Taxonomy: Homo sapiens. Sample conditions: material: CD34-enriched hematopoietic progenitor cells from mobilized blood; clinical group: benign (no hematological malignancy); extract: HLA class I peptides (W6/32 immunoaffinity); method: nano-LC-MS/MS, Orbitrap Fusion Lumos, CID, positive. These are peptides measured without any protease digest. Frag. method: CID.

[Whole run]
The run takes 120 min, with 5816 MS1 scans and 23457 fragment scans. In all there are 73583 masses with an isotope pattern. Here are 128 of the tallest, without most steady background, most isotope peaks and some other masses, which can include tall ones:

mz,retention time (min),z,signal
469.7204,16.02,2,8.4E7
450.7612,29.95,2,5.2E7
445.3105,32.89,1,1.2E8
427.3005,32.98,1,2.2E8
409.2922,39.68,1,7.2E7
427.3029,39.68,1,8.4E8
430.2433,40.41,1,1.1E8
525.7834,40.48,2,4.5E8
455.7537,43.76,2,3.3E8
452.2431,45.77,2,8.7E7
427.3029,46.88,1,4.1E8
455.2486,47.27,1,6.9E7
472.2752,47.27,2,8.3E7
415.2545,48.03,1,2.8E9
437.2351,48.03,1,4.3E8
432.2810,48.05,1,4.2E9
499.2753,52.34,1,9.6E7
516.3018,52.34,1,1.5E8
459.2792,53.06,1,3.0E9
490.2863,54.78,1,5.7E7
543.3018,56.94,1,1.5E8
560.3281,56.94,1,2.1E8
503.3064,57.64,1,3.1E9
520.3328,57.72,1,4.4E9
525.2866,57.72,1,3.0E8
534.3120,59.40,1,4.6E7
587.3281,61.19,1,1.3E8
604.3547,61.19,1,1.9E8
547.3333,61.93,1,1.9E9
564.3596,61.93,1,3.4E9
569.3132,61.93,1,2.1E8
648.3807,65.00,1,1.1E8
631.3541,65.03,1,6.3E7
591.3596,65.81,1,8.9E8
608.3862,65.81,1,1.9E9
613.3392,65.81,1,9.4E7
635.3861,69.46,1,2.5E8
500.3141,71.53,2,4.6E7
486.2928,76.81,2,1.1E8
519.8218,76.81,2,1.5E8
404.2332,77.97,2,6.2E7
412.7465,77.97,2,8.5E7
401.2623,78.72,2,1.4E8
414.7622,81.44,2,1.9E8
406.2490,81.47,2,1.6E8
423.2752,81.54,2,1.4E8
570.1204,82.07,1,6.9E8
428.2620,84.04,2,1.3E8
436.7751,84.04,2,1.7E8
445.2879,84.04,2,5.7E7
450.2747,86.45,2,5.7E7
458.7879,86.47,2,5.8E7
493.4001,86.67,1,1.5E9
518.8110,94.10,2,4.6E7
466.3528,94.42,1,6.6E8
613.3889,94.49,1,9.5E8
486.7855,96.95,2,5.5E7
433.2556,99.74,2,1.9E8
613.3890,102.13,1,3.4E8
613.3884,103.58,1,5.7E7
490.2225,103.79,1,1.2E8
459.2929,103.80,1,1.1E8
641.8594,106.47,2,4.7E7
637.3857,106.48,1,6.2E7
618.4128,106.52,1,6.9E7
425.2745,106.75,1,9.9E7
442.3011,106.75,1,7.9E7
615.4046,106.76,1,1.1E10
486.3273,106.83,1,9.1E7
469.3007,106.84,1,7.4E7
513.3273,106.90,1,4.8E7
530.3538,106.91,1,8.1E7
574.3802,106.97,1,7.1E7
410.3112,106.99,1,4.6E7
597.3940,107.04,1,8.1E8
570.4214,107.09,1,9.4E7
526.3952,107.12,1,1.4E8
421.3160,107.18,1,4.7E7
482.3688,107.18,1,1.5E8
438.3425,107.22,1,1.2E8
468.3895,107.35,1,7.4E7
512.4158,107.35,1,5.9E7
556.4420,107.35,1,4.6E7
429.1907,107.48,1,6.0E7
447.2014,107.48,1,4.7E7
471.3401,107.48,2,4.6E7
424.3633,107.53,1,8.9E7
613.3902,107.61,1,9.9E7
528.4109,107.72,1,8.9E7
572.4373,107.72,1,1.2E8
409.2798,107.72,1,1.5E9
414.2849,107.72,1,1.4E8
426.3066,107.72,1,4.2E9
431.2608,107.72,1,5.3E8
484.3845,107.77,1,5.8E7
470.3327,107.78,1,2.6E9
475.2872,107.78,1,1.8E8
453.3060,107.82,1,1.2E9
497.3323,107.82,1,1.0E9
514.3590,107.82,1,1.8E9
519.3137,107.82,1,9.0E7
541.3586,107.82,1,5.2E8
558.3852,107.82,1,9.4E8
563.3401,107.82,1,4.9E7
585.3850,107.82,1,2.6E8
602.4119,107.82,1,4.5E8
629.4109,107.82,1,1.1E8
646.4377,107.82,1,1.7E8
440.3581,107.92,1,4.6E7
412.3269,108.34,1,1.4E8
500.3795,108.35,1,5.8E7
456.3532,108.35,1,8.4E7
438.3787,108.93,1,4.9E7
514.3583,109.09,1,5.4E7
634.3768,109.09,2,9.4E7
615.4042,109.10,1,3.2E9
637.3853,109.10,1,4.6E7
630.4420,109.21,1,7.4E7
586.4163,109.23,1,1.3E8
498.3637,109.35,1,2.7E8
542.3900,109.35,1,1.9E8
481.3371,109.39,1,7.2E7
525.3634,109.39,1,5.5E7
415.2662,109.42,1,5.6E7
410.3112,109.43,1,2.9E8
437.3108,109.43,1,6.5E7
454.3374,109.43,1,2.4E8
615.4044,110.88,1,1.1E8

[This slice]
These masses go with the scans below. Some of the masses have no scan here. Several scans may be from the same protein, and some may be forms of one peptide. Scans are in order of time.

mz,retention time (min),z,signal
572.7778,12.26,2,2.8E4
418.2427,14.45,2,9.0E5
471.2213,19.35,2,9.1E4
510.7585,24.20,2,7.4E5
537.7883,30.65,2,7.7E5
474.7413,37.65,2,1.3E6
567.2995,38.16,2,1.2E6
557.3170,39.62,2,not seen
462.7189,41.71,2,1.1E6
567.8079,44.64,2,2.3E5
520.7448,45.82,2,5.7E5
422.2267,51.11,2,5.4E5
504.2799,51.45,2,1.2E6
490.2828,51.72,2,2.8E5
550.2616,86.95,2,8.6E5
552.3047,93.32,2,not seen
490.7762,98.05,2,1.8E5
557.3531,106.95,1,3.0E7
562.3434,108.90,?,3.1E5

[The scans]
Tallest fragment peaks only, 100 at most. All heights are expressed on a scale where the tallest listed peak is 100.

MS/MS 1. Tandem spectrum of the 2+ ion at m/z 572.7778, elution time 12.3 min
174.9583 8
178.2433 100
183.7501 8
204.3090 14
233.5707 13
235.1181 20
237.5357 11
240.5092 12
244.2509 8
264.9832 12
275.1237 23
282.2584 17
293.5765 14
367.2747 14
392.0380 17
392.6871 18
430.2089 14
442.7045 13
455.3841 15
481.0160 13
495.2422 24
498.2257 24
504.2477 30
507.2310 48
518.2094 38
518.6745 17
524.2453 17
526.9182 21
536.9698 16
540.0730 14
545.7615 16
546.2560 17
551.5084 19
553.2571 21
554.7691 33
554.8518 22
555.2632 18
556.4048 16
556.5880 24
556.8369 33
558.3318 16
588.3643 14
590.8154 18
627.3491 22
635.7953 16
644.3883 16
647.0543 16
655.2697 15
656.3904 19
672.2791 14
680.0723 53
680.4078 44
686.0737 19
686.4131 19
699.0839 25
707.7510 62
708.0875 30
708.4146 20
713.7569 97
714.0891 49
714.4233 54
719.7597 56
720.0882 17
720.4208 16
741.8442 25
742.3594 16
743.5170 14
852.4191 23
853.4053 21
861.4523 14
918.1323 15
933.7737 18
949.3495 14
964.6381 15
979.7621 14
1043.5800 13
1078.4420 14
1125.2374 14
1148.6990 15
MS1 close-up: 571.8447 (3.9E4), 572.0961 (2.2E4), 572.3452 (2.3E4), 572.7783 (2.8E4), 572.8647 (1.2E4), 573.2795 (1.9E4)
Peaks accounted for: 627.3491 = y5, 742.3594 = y6 +D, 504.2477 = y8++ +HQ, 275.1237 = b2 +HH, 518.2094 = b4 +QD, 655.2697 = b5 +H, 442.7045 = b7++ +KT, 507.2310 = b8++ +E, 852.4191 = y7-H2O, 853.4053 = y7-NH3, 495.2422 = y8-H2O++, 498.2257 = b8-H2O++
Peptide: HHQDHKTEL (confidence 0.99)
Source protein: M-phase inducer phosphatase 3 (CDC25C, P30307)

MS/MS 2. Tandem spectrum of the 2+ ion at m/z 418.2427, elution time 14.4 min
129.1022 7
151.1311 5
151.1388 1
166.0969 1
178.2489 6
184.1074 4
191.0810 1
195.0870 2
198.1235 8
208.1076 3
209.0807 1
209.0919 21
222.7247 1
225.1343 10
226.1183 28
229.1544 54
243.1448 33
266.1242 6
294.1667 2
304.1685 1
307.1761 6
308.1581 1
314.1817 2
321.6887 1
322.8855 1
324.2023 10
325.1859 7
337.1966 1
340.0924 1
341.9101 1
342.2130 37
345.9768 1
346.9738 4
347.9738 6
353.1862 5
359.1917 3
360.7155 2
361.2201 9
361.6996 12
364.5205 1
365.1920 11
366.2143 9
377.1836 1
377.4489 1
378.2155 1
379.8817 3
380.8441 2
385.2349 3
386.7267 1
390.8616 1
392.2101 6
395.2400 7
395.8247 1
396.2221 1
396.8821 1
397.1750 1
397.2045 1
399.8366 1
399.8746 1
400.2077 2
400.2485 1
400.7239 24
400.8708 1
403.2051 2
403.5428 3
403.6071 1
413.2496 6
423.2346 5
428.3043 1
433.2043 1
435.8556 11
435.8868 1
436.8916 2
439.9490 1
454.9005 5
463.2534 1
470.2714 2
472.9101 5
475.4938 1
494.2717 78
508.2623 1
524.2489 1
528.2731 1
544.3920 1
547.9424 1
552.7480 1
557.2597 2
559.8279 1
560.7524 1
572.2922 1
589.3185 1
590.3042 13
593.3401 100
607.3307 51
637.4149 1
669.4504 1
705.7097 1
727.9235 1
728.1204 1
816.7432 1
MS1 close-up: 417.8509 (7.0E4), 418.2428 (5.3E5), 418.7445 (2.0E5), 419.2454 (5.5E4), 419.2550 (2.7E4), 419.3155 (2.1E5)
Peaks accounted for: 229.1544 = y2 +PL, 366.2143 = y3 +H, 423.2346 = y4 +G, 494.2717 = y5 +A, 593.3401 = y6 +V, 361.2201 = y7++ +K, 243.1448 = b2 +NK, 342.2130 = b3 +V, 413.2496 = b4 +A, 470.2714 = b5 +G, 607.3307 = b6 +H, 304.1685 = b6++, 225.1343 = b2-H2O, 226.1183 = b2-NH3, 324.2023 = b3-H2O, 325.1859 = b3-NH3, 395.2400 = b4-H2O, 396.2221 = b4-NH3, 198.1235 = b4-H2O++, 589.3185 = b6-H2O, 590.3042 = b6-NH3, 195.0870 = int. GH, 266.1242 = int. AGH, 365.1920 = int. VAGH
Peptide: NKVAGHPL (confidence 0.99)
Source protein: Sorting nexin-3 (SNX3, O60493)

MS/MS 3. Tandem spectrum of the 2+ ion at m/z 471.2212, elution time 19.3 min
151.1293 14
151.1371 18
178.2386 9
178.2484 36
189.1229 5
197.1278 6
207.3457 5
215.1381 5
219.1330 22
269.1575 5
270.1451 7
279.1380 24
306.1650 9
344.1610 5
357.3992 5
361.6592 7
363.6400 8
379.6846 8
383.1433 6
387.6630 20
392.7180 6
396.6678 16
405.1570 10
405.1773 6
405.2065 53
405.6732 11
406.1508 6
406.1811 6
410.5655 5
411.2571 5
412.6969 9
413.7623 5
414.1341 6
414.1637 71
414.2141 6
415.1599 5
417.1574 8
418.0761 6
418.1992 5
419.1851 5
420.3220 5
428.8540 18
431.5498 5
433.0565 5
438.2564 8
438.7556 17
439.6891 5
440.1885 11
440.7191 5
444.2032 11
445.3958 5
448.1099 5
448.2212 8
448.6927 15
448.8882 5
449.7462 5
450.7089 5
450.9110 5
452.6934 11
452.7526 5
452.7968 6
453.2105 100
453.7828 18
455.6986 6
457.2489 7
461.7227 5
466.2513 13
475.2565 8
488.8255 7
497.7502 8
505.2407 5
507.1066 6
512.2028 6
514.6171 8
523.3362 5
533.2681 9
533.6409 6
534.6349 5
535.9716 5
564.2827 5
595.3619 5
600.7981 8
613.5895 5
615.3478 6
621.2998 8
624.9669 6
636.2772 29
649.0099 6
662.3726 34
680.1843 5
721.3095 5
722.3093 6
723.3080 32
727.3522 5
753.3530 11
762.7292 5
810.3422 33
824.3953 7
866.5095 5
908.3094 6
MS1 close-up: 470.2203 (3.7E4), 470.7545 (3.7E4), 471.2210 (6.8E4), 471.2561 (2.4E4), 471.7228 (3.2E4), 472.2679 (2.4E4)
Peaks accounted for: 219.1330 = y2 +SL, 306.1650 = y3 +S, 418.1992 = b4, 505.2407 = b5 +S, 636.2772 = b6 +M, 723.3080 = b7 +S, 810.3422 = b8 +S, 405.6732 = b8++, 419.1851 = y8-NH3++, 396.6678 = b8-H2O++
Peptide: SRSSSMSSL (confidence 0.80); or SRSSSMSSI (confidence 0.20)
Source protein: Nuclear envelope pore membrane protein POM 121 (POM121, Q96HA1) (or a close relative)

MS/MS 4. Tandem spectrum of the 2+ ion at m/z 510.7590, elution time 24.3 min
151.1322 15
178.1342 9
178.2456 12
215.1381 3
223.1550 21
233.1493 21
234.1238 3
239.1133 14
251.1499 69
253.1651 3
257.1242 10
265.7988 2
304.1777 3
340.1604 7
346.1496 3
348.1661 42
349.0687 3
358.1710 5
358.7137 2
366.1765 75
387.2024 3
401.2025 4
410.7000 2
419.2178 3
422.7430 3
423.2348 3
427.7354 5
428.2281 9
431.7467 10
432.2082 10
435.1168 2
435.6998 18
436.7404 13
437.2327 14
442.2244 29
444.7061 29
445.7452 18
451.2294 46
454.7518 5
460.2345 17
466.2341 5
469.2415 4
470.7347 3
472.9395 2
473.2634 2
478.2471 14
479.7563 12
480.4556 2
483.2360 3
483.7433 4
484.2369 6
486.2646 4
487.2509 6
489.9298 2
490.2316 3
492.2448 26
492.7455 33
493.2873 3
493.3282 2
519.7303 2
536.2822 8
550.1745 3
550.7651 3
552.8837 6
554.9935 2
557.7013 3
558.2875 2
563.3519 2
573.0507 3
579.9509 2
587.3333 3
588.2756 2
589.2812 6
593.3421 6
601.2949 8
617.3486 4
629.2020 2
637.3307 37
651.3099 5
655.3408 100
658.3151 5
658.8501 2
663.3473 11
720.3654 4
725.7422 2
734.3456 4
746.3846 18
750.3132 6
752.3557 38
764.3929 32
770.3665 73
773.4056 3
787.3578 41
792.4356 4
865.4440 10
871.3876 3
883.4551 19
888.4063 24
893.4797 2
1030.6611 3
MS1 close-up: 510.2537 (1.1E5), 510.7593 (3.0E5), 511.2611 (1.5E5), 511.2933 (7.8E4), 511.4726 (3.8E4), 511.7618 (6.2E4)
Peaks accounted for: 257.1242 = y2 +HT, 358.1710 = y3 +T, 558.2875 = y5 +SL, 655.3408 = y6 +P, 770.3665 = y7 +D, 883.4551 = y8 +L, 442.2244 = y8++, 251.1499 = b2 +HL, 366.1765 = b3 +D, 663.3473 = b6 +PSL, 764.3929 = b7 +T, 451.2294 = b8++ +H, 239.1133 = y2-H2O, 340.1604 = y3-H2O, 637.3307 = y6-H2O, 752.3557 = y7-H2O, 865.4440 = y8-H2O, 348.1661 = b3-H2O, 746.3846 = b7-H2O, 223.1550 = a2, 215.1381 = int. LT, 536.2822 = int. PSLTH
Peptide: HLDPSLTHT (confidence 0.99)
Source protein: Nuclear factor NF-kappa-B p105 subunit (NFKB1, P19838)
Probably mixed in: IRSEDGETL/2 at m/z 510.25, with 233.1493 = y2, 486.2646 = b4, 601.2949 = b5, 658.3151 = b6, 750.3132 = y7, 787.3578 = b7, 888.4063 = b8

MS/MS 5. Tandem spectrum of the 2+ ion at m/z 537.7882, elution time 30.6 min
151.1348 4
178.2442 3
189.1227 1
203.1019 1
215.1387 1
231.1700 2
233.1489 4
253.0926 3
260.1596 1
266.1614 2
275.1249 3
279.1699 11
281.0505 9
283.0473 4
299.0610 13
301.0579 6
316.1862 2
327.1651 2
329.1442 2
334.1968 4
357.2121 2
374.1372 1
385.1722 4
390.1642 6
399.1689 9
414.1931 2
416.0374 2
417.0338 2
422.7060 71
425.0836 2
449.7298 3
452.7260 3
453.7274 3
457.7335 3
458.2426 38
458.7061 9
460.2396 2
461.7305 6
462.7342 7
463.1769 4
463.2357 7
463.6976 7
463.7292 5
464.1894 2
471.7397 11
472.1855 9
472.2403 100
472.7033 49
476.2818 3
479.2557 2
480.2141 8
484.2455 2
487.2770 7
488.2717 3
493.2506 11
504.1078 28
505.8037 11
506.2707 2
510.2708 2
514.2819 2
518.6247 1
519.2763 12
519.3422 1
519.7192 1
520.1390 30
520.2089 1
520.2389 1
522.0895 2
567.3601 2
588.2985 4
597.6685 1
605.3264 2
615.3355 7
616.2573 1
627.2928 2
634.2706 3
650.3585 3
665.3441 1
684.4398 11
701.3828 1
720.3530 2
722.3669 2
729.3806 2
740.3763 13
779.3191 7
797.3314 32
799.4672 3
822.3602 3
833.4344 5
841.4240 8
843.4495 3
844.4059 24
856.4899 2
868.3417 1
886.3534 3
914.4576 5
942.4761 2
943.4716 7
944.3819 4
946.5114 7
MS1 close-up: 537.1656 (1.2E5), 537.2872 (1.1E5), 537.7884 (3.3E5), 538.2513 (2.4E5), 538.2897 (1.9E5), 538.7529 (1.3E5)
Peaks accounted for: 231.1700 = y2 +VL, 460.2396 = y4 +ND, 588.2985 = y5 +Q, 701.3828 = y6 +L, 275.1249 = b2 +HH, 487.2770 = b4 +VL, 615.3355 = b5 +Q, 729.3806 = b6 +N, 844.4059 = b7 +D, 422.7060 = b7++, 943.4716 = b8 +V, 472.2403 = b8++, 414.1931 = b7-NH3++, 463.2357 = b8-H2O++, 463.7292 = b8-NH3++, 329.1442 = int. NDV
Peptide: HHVLQNDVL (confidence 0.99)
Source protein: Dystonin (DST, Q03001)
Probably mixed in: KLIDRTESL/2 at m/z 537.81, with 605.3264 = y5, 720.3530 = y6, 833.4344 = y7, 856.4899 = b7

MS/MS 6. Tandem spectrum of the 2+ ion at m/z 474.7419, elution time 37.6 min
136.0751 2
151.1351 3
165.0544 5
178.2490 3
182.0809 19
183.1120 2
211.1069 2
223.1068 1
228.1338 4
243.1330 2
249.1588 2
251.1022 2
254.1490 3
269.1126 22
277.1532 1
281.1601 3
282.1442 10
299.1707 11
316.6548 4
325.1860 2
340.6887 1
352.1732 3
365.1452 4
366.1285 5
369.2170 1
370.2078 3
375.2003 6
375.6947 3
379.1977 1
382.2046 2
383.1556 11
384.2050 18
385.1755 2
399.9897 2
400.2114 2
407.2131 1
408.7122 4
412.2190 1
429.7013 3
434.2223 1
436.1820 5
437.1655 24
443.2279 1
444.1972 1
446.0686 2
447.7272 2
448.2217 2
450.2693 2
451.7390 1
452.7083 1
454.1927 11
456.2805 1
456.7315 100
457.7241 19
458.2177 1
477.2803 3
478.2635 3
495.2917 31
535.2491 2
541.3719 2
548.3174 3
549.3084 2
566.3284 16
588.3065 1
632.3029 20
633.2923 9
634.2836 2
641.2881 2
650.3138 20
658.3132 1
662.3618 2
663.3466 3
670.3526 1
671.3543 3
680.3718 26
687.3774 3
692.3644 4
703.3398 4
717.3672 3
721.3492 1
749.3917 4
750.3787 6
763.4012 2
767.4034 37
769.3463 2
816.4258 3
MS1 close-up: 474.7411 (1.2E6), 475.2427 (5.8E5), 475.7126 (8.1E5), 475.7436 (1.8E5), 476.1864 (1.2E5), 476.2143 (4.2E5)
Peaks accounted for: 182.0809 = y1 +Y, 269.1126 = y2 +S, 383.1556 = y3 +N, 454.1927 = y4 +A, 650.3138 = y6 +PV, 721.3492 = y7 +A, 228.1338 = b2 +QV, 299.1707 = b3 +A, 495.2917 = b5 +PV, 566.3284 = b6 +A, 680.3718 = b7 +N, 767.4034 = b8 +S, 251.1022 = y2-H2O, 365.1452 = y3-H2O, 366.1285 = y3-NH3, 436.1820 = y4-H2O, 437.1655 = y4-NH3, 535.2491 = y5-H2O, 632.3029 = y6-H2O, 633.2923 = y6-NH3, 703.3398 = y7-H2O, 211.1069 = b2-NH3, 281.1601 = b3-H2O, 282.1442 = b3-NH3, 379.1977 = b4-NH3, 477.2803 = b5-H2O, 478.2635 = b5-NH3, 548.3174 = b6-H2O, 662.3618 = b7-H2O, 663.3466 = b7-NH3, 749.3917 = b8-H2O, 750.3787 = b8-NH3, 382.2046 = int. PVAN, 136.0751 = imm(Y)
Peptide: QVAPVANSY (confidence 0.99)
Source protein: Protein C-ets-2 (ETS2, P15036)

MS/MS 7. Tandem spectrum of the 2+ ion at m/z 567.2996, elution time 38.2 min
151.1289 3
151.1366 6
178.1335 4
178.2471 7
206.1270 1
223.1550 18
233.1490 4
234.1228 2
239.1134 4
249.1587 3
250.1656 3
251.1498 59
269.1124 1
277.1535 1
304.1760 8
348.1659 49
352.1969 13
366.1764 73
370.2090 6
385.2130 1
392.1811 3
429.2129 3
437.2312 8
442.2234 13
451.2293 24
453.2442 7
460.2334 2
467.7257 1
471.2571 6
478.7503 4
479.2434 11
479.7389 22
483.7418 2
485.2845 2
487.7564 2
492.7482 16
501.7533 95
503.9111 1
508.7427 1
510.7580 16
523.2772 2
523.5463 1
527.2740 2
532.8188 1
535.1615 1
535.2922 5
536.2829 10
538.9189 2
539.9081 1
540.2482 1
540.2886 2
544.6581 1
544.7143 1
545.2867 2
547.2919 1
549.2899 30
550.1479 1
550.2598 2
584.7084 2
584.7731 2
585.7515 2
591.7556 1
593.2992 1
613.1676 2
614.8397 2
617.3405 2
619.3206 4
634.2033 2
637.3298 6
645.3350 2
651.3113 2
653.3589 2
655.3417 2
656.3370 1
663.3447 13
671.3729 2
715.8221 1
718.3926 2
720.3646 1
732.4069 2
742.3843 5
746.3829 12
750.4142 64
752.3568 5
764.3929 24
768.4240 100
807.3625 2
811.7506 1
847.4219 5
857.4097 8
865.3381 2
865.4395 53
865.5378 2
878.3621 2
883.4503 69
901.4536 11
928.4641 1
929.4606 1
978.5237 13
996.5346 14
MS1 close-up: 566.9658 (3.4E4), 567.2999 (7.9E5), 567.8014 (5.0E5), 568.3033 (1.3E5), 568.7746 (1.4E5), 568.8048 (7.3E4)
Compared with scan 4, this peptide measures about 113.08 Da heavier. Shared peaks include scan 4's b2, b3, b6, b7 and b8++. Moved by the same mass: that scan's y2 to 370.2090 (y3 here), y3 to 471.2571 (y4 here), y5 to 671.3729 (y6 here), y6 to 768.4240 (y7 here), y7 to 883.4503 (y8 here).
Peaks accounted for: 233.1490 = y2 +TI, 370.2090 = y3 +H, 471.2571 = y4 +T, 671.3729 = y6 +SL, 768.4240 = y7 +P, 883.4503 = y8 +D, 996.5346 = y9 +L, 251.1498 = b2 +HL, 366.1764 = b3 +D, 550.2598 = b5 +PS, 663.3447 = b6 +L, 764.3929 = b7 +T, 901.4536 = b8 +H, 451.2293 = b8++, 501.7533 = b9++ +T, 352.1969 = y3-H2O, 453.2442 = y4-H2O, 653.3589 = y6-H2O, 750.4142 = y7-H2O, 865.4395 = y8-H2O, 978.5237 = y9-H2O, 348.1659 = b3-H2O, 645.3350 = b6-H2O, 746.3829 = b7-H2O, 492.7482 = b9-H2O++, 223.1550 = a2, 239.1134 = int. TH, 536.2829 = int. PSLTH, 637.3298 = int. PSLTHT
Peptide: HLDPSLTHTI (confidence 0.99)
Source protein: Nuclear factor NF-kappa-B p105 subunit (NFKB1, P19838)

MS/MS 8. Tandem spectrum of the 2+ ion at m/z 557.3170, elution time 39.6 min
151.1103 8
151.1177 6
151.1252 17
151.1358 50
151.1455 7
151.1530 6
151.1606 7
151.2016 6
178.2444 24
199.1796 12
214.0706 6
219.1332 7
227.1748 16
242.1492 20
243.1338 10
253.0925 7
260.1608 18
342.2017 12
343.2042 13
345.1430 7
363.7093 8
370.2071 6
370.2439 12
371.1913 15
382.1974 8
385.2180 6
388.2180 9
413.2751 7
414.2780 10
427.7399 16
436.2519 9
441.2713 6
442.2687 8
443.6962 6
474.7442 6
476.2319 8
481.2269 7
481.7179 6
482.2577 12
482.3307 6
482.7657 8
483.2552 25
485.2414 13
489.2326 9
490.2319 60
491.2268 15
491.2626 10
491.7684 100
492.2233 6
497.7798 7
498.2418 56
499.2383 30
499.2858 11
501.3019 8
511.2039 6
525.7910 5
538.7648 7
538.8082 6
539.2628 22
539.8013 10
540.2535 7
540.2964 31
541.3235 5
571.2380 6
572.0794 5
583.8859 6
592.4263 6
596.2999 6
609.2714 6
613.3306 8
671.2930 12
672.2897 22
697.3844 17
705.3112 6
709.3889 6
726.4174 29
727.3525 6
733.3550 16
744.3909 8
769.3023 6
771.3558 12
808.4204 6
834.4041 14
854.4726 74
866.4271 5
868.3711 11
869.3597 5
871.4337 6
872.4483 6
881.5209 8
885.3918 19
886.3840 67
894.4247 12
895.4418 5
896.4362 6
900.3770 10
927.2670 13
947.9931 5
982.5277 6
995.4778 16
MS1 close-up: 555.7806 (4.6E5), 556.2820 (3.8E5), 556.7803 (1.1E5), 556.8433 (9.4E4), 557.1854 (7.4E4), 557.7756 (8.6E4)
Peaks accounted for: 260.1608 = y2 +QL, 388.2180 = y3 +Q, 501.3019 = y4 +L, 744.3909 = y6 +EN, 872.4483 = y7 +Q, 370.2439 = b3 +KLQ, 499.2858 = b4 +E, 613.3306 = b5 +N, 726.4174 = b6 +L, 363.7093 = b6++, 854.4726 = b7 +Q, 427.7399 = b7++, 982.5277 = b8 +Q, 491.7684 = b8++, 242.1492 = y2-H2O, 243.1338 = y2-NH3, 370.2071 = y3-H2O, 371.1913 = y3-NH3, 727.3525 = y6-NH3, 482.2577 = b4-NH3, 596.2999 = b5-NH3, 709.3889 = b6-NH3, 482.7657 = b8-H2O++, 483.2552 = b8-NH3++
Peptide: KLQENLQQL (confidence 0.99)
Source protein: Syntaxin-12 (STX12, Q86Y82)

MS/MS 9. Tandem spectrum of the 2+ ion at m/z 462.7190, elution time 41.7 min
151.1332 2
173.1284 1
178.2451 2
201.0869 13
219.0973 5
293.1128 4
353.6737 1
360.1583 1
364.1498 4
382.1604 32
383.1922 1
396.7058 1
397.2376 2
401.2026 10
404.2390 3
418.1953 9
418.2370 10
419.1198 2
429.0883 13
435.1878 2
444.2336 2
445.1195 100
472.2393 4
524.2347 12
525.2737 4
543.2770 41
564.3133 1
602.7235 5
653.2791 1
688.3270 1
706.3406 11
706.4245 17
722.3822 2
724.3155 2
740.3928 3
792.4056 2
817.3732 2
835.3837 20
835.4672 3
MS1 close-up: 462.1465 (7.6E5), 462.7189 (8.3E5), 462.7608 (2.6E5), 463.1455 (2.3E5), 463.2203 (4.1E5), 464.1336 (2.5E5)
Peaks accounted for: 219.0973 = y2 +EA, 382.1604 = y3 +Y, 524.2347 = y5 +AA, 653.2791 = y6 +E, 724.3155 = y7 +A, 401.2026 = b4, 472.2393 = b5 +A, 543.2770 = b6 +A, 706.3406 = b7 +Y, 835.3837 = b8 +E, 201.0869 = y2-H2O, 364.1498 = y3-H2O, 435.1878 = y4-H2O, 383.1922 = b4-H2O, 688.3270 = b7-H2O, 817.3732 = b8-H2O, 173.1284 = a2, 293.1128 = int. YE
Peptide: SLAEAAYEA (confidence 0.99)
Source protein: Importin subunit beta-1 (KPNB1, Q14974)

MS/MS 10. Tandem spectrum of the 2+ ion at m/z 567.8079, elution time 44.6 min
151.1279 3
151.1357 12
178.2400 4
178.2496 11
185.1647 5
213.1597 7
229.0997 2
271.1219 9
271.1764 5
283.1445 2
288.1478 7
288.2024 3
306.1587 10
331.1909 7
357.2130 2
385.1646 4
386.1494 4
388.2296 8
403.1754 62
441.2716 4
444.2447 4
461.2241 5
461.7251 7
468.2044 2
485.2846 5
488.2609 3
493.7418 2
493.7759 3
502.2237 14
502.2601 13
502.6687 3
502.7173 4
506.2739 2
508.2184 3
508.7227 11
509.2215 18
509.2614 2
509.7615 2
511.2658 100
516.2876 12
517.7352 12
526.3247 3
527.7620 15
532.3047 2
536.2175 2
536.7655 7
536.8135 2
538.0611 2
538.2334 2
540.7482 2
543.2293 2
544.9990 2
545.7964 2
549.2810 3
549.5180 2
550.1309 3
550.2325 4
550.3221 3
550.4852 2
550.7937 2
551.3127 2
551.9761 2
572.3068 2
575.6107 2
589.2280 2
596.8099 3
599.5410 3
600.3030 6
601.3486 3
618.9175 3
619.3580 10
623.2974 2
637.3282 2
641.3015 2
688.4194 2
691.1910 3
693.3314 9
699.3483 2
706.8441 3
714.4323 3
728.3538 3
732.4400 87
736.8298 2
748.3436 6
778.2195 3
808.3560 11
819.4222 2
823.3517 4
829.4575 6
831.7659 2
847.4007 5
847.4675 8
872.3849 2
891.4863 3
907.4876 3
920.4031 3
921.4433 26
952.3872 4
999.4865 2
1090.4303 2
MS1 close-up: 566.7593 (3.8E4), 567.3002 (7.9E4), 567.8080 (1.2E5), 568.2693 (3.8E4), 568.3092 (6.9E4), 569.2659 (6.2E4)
Peaks accounted for: 288.2024 = y2 +RL, 732.4400 = y6, 847.4675 = y7 +D, 288.1478 = b2 +MR, 403.1754 = b3 +D, 748.3436 = b6 +PTF, 502.2601 = b8++ +VR, 271.1764 = y2-NH3, 714.4323 = y6-H2O, 829.4575 = y7-H2O, 493.7759 = y8-NH3++, 271.1219 = b2-NH3, 385.1646 = b3-H2O, 386.1494 = b3-NH3, 493.7418 = b8-NH3++, 601.3486 = int. PTFVR
Peptide: MRDPTFVRL (confidence 0.99)
Source protein: Probable ATP-dependent RNA helicase DDX20 (DDX20, Q9UHI6)

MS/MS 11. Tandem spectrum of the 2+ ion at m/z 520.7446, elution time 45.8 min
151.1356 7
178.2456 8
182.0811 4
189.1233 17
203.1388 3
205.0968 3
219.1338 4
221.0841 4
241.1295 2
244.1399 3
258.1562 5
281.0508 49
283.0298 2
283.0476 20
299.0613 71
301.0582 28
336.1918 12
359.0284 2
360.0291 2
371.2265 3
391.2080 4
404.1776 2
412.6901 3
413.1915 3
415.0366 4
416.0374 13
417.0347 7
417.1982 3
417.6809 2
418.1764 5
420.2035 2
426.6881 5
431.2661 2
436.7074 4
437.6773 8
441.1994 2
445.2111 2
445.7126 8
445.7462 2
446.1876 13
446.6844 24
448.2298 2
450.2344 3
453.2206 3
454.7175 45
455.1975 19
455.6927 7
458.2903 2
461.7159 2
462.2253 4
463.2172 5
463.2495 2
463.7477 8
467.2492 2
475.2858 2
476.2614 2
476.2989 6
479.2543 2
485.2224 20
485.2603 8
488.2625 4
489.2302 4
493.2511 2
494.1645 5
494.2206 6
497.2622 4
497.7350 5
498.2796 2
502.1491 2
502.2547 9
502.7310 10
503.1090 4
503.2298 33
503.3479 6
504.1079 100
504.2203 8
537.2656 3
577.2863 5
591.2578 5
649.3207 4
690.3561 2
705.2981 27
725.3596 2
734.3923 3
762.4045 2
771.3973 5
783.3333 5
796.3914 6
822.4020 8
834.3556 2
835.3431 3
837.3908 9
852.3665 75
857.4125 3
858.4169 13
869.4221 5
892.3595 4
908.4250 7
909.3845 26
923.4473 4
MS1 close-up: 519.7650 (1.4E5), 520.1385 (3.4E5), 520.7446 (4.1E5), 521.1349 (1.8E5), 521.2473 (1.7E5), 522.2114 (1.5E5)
Peaks accounted for: 189.1233 = y2 +GL, 336.1918 = y3 +F, 450.2344 = y4 +N, 537.2656 = y5 +S, 783.3333 = y7 +MD, 258.1562 = b2 +TR, 504.2203 = b4 +MD, 591.2578 = b5 +S, 705.2981 = b6 +N, 852.3665 = b7 +F, 426.6881 = b7++, 909.3845 = b8 +G, 455.1975 = b8++, 241.1295 = b2-NH3, 834.3556 = b7-H2O, 835.3431 = b7-NH3, 417.6809 = b7-H2O++, 418.1764 = b7-NH3++, 892.3595 = b8-NH3, 446.1876 = b8-H2O++, 446.6844 = b8-NH3++
Peptide: TRMDSNFGL (confidence 0.99)
Source protein: Histone-lysine N-methyltransferase SUV39H1 (SUV39H1, O43463)

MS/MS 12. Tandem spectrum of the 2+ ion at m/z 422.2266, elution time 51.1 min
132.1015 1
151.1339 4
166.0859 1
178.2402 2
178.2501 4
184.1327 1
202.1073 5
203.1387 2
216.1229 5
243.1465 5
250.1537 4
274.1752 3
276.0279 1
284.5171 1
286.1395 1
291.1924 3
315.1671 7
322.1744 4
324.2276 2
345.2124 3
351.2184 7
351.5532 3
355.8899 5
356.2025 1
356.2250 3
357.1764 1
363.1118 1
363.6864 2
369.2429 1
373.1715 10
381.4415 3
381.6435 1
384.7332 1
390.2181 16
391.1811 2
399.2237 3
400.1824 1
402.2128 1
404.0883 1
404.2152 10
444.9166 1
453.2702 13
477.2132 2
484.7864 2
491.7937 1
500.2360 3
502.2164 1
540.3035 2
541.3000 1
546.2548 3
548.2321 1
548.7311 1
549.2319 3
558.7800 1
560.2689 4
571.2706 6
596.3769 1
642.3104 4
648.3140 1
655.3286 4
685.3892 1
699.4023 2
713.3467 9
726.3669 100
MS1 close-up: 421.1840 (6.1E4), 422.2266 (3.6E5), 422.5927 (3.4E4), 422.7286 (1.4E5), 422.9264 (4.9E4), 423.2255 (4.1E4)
Peaks accounted for: 391.1811 = y4, 324.2276 = b3 +LPL, 453.2702 = b4 +E, 540.3035 = b5 +S, 655.3286 = b6 +D, 726.3669 = b7 +A, 286.1395 = y3-H2O, 373.1715 = y4-H2O, 502.2164 = y5-H2O
Peptide: LPLESDAV (confidence 0.99)
Source protein: Heterogeneous nuclear ribonucleoprotein K (HNRNPK, P61978)

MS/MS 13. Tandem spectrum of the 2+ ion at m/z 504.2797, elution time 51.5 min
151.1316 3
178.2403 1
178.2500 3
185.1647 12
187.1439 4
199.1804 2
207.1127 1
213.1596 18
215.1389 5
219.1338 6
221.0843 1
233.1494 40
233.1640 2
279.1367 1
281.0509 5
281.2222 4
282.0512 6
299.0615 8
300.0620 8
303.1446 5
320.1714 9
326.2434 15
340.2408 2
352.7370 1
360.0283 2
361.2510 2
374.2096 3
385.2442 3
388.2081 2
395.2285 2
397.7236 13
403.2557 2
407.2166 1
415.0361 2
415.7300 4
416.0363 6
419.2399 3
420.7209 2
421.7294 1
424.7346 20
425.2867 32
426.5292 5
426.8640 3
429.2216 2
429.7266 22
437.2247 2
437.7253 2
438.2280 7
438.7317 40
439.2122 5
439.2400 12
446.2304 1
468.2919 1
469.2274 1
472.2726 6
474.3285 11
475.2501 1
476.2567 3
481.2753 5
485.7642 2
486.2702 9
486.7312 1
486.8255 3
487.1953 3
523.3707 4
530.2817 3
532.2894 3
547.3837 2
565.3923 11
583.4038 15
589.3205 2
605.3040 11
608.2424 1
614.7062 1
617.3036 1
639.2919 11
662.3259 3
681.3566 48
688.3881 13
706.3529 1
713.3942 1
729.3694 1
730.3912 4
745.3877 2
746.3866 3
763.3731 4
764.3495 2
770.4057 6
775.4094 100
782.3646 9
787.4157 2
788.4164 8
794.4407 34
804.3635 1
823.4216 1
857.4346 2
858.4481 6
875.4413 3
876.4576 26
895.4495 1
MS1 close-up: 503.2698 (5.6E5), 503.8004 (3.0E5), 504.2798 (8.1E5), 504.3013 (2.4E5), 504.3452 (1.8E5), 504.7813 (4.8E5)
Peaks accounted for: 233.1494 = y2 +TL, 403.2557 = y4 +GI, 589.3205 = y6 +GE, 688.3881 = y7 +V, 320.1714 = b2 +YR, 419.2399 = b3 +V, 476.2567 = b4 +G, 605.3040 = b5 +E, 662.3259 = b6 +G, 775.4094 = b7 +I, 388.2081 = b7++, 876.4576 = b8 +T, 438.7317 = b8++, 215.1389 = y2-H2O, 385.2442 = y4-H2O, 303.1446 = b2-NH3, 858.4481 = b8-H2O, 429.7266 = b8-H2O++
Peptide: YRVGEGITL (confidence 0.99)
Source protein: Histone-lysine N-methyltransferase SUV39H1 (SUV39H1, O43463)

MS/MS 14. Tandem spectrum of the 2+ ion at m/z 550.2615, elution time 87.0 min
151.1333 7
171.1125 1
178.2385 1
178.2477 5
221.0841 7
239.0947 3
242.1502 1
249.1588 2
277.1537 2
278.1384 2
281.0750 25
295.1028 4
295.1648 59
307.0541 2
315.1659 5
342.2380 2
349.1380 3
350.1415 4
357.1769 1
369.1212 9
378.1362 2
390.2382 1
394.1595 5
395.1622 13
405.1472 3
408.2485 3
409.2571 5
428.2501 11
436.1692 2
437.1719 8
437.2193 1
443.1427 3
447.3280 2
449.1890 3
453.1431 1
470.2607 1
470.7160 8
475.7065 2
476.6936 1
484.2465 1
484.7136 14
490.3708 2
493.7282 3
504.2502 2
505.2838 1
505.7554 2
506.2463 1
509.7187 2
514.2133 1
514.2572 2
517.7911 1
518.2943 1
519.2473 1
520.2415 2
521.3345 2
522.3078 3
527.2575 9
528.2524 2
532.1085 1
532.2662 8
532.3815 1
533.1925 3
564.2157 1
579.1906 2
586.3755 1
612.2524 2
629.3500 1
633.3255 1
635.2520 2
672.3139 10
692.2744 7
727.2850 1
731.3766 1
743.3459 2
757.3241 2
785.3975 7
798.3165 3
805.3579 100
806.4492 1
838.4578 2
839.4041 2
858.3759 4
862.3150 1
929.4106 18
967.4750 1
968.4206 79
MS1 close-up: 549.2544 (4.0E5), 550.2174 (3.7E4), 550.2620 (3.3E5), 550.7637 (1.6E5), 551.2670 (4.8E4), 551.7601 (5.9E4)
Peaks accounted for: 295.1648 = y2 +IY, 408.2485 = y3 +I, 929.4106 = y7, 171.1125 = b2 +GL, 692.2744 = b6, 805.3579 = b7 +I, 277.1537 = y2-H2O, 390.2382 = y3-H2O
Peptide: GLDM(ox)QMIIY (confidence 0.55); or GLDMQM(ox)IIY (confidence 0.30)
Source protein: Phosphatidylinositol 3-kinase C2 domain-containing subunit gamma (PIK3C2G, O75747)

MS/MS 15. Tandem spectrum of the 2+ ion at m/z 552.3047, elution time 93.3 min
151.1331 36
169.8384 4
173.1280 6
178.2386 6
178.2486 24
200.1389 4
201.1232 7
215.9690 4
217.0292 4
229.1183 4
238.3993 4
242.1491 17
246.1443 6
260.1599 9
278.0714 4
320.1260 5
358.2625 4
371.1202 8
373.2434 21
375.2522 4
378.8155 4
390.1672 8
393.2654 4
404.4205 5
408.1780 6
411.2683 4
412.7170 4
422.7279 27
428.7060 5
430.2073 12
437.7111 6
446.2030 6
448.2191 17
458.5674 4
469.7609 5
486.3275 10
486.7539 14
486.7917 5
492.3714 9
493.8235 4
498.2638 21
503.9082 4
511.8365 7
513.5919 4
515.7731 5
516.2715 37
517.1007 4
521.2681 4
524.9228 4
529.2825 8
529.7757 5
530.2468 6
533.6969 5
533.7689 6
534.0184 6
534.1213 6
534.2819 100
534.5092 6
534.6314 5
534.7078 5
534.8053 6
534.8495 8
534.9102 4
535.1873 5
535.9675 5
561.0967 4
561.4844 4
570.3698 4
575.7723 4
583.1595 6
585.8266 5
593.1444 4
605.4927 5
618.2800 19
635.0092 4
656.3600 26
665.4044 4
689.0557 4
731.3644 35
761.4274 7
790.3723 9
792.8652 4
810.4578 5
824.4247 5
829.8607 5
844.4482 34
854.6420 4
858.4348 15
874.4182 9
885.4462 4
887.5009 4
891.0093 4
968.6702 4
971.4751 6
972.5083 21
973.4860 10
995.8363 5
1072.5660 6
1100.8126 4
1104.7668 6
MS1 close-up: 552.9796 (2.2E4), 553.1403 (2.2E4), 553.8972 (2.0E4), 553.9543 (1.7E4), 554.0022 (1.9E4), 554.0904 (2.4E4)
Peaks accounted for: -
Peptide: not identified

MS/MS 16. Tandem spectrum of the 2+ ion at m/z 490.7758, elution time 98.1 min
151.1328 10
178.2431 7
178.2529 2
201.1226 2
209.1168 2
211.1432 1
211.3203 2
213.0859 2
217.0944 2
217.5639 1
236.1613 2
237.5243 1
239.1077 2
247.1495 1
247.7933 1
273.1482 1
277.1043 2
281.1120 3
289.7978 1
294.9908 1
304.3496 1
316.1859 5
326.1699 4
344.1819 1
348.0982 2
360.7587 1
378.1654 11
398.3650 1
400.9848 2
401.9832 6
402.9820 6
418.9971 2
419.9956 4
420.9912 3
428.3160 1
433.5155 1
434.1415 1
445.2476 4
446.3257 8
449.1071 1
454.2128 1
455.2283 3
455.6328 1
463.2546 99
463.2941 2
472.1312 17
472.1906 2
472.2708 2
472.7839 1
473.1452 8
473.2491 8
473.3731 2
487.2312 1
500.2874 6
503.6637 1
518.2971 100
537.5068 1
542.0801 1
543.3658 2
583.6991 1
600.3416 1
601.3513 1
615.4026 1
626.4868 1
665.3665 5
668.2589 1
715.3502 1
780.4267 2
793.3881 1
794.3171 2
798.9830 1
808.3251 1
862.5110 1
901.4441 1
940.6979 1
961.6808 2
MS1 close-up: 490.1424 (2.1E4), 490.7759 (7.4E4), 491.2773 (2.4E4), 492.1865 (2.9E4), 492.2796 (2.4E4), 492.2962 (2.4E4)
Peaks accounted for: 316.1859 = y3 +PSL, 463.2546 = y4 +F, 780.4267 = y7 +FAV, 201.1226 = b2 +SL, 518.2971 = b5 +FAV, 665.3665 = b6 +F, 445.2476 = y4-H2O, 500.2874 = b5-H2O
Peptide: SLFAVFPSL (confidence 0.90)
Source protein: Protein C-ets-2 (ETS2, P15036)

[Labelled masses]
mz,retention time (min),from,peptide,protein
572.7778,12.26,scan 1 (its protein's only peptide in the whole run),HHQDHKTEL,CDC25C (rests on one peptide)
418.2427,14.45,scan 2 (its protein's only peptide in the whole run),NKVAGHPL,SNX3 (rests on one peptide)
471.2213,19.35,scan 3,SRSSSMSSL (I or L uncertain),POM121 (or a close relative)
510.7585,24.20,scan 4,HLDPSLTHT,NFKB1
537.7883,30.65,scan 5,HHVLQNDVL,DST
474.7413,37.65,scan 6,QVAPVANSY,ETS2
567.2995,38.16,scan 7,HLDPSLTHTI,NFKB1
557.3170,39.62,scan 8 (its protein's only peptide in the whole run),KLQENLQQL,STX12 (rests on one peptide)
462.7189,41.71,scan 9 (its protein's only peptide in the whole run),SLAEAAYEA,KPNB1 (rests on one peptide)
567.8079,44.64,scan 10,MRDPTFVRL,DDX20
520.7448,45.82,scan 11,TRMDSNFGL,SUV39H1
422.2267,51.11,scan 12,LPLESDAV,HNRNPK
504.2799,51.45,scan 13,YRVGEGITL,SUV39H1
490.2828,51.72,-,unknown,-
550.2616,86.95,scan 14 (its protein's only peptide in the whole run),GLDM(ox)QMIIY (site uncertain),PIK3C2G (rests on one peptide)
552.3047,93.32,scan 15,unknown,-
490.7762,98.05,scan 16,SLFAVFPSL,ETS2
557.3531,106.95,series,"probably a PEG-type polymer or detergent, in a series with steps of C2H4O",-
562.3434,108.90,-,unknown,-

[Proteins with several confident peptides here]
- Scans 4 and 7: 2 peptides of Nuclear factor NF-kappa-B p105 subunit (NFKB1, P19838). These scans cover residues 16-25 of its 968 residues.
- Scans 6 and 16: 2 peptides of Protein C-ets-2 (ETS2, P15036). These scans cover residues 11-19 and 35-43 of its 469 residues.
- Scans 11 and 13: 2 peptides of Histone-lysine N-methyltransferase SUV39H1 (SUV39H1, O43463). These scans cover residues 166-174 and 377-385 of its 412 residues.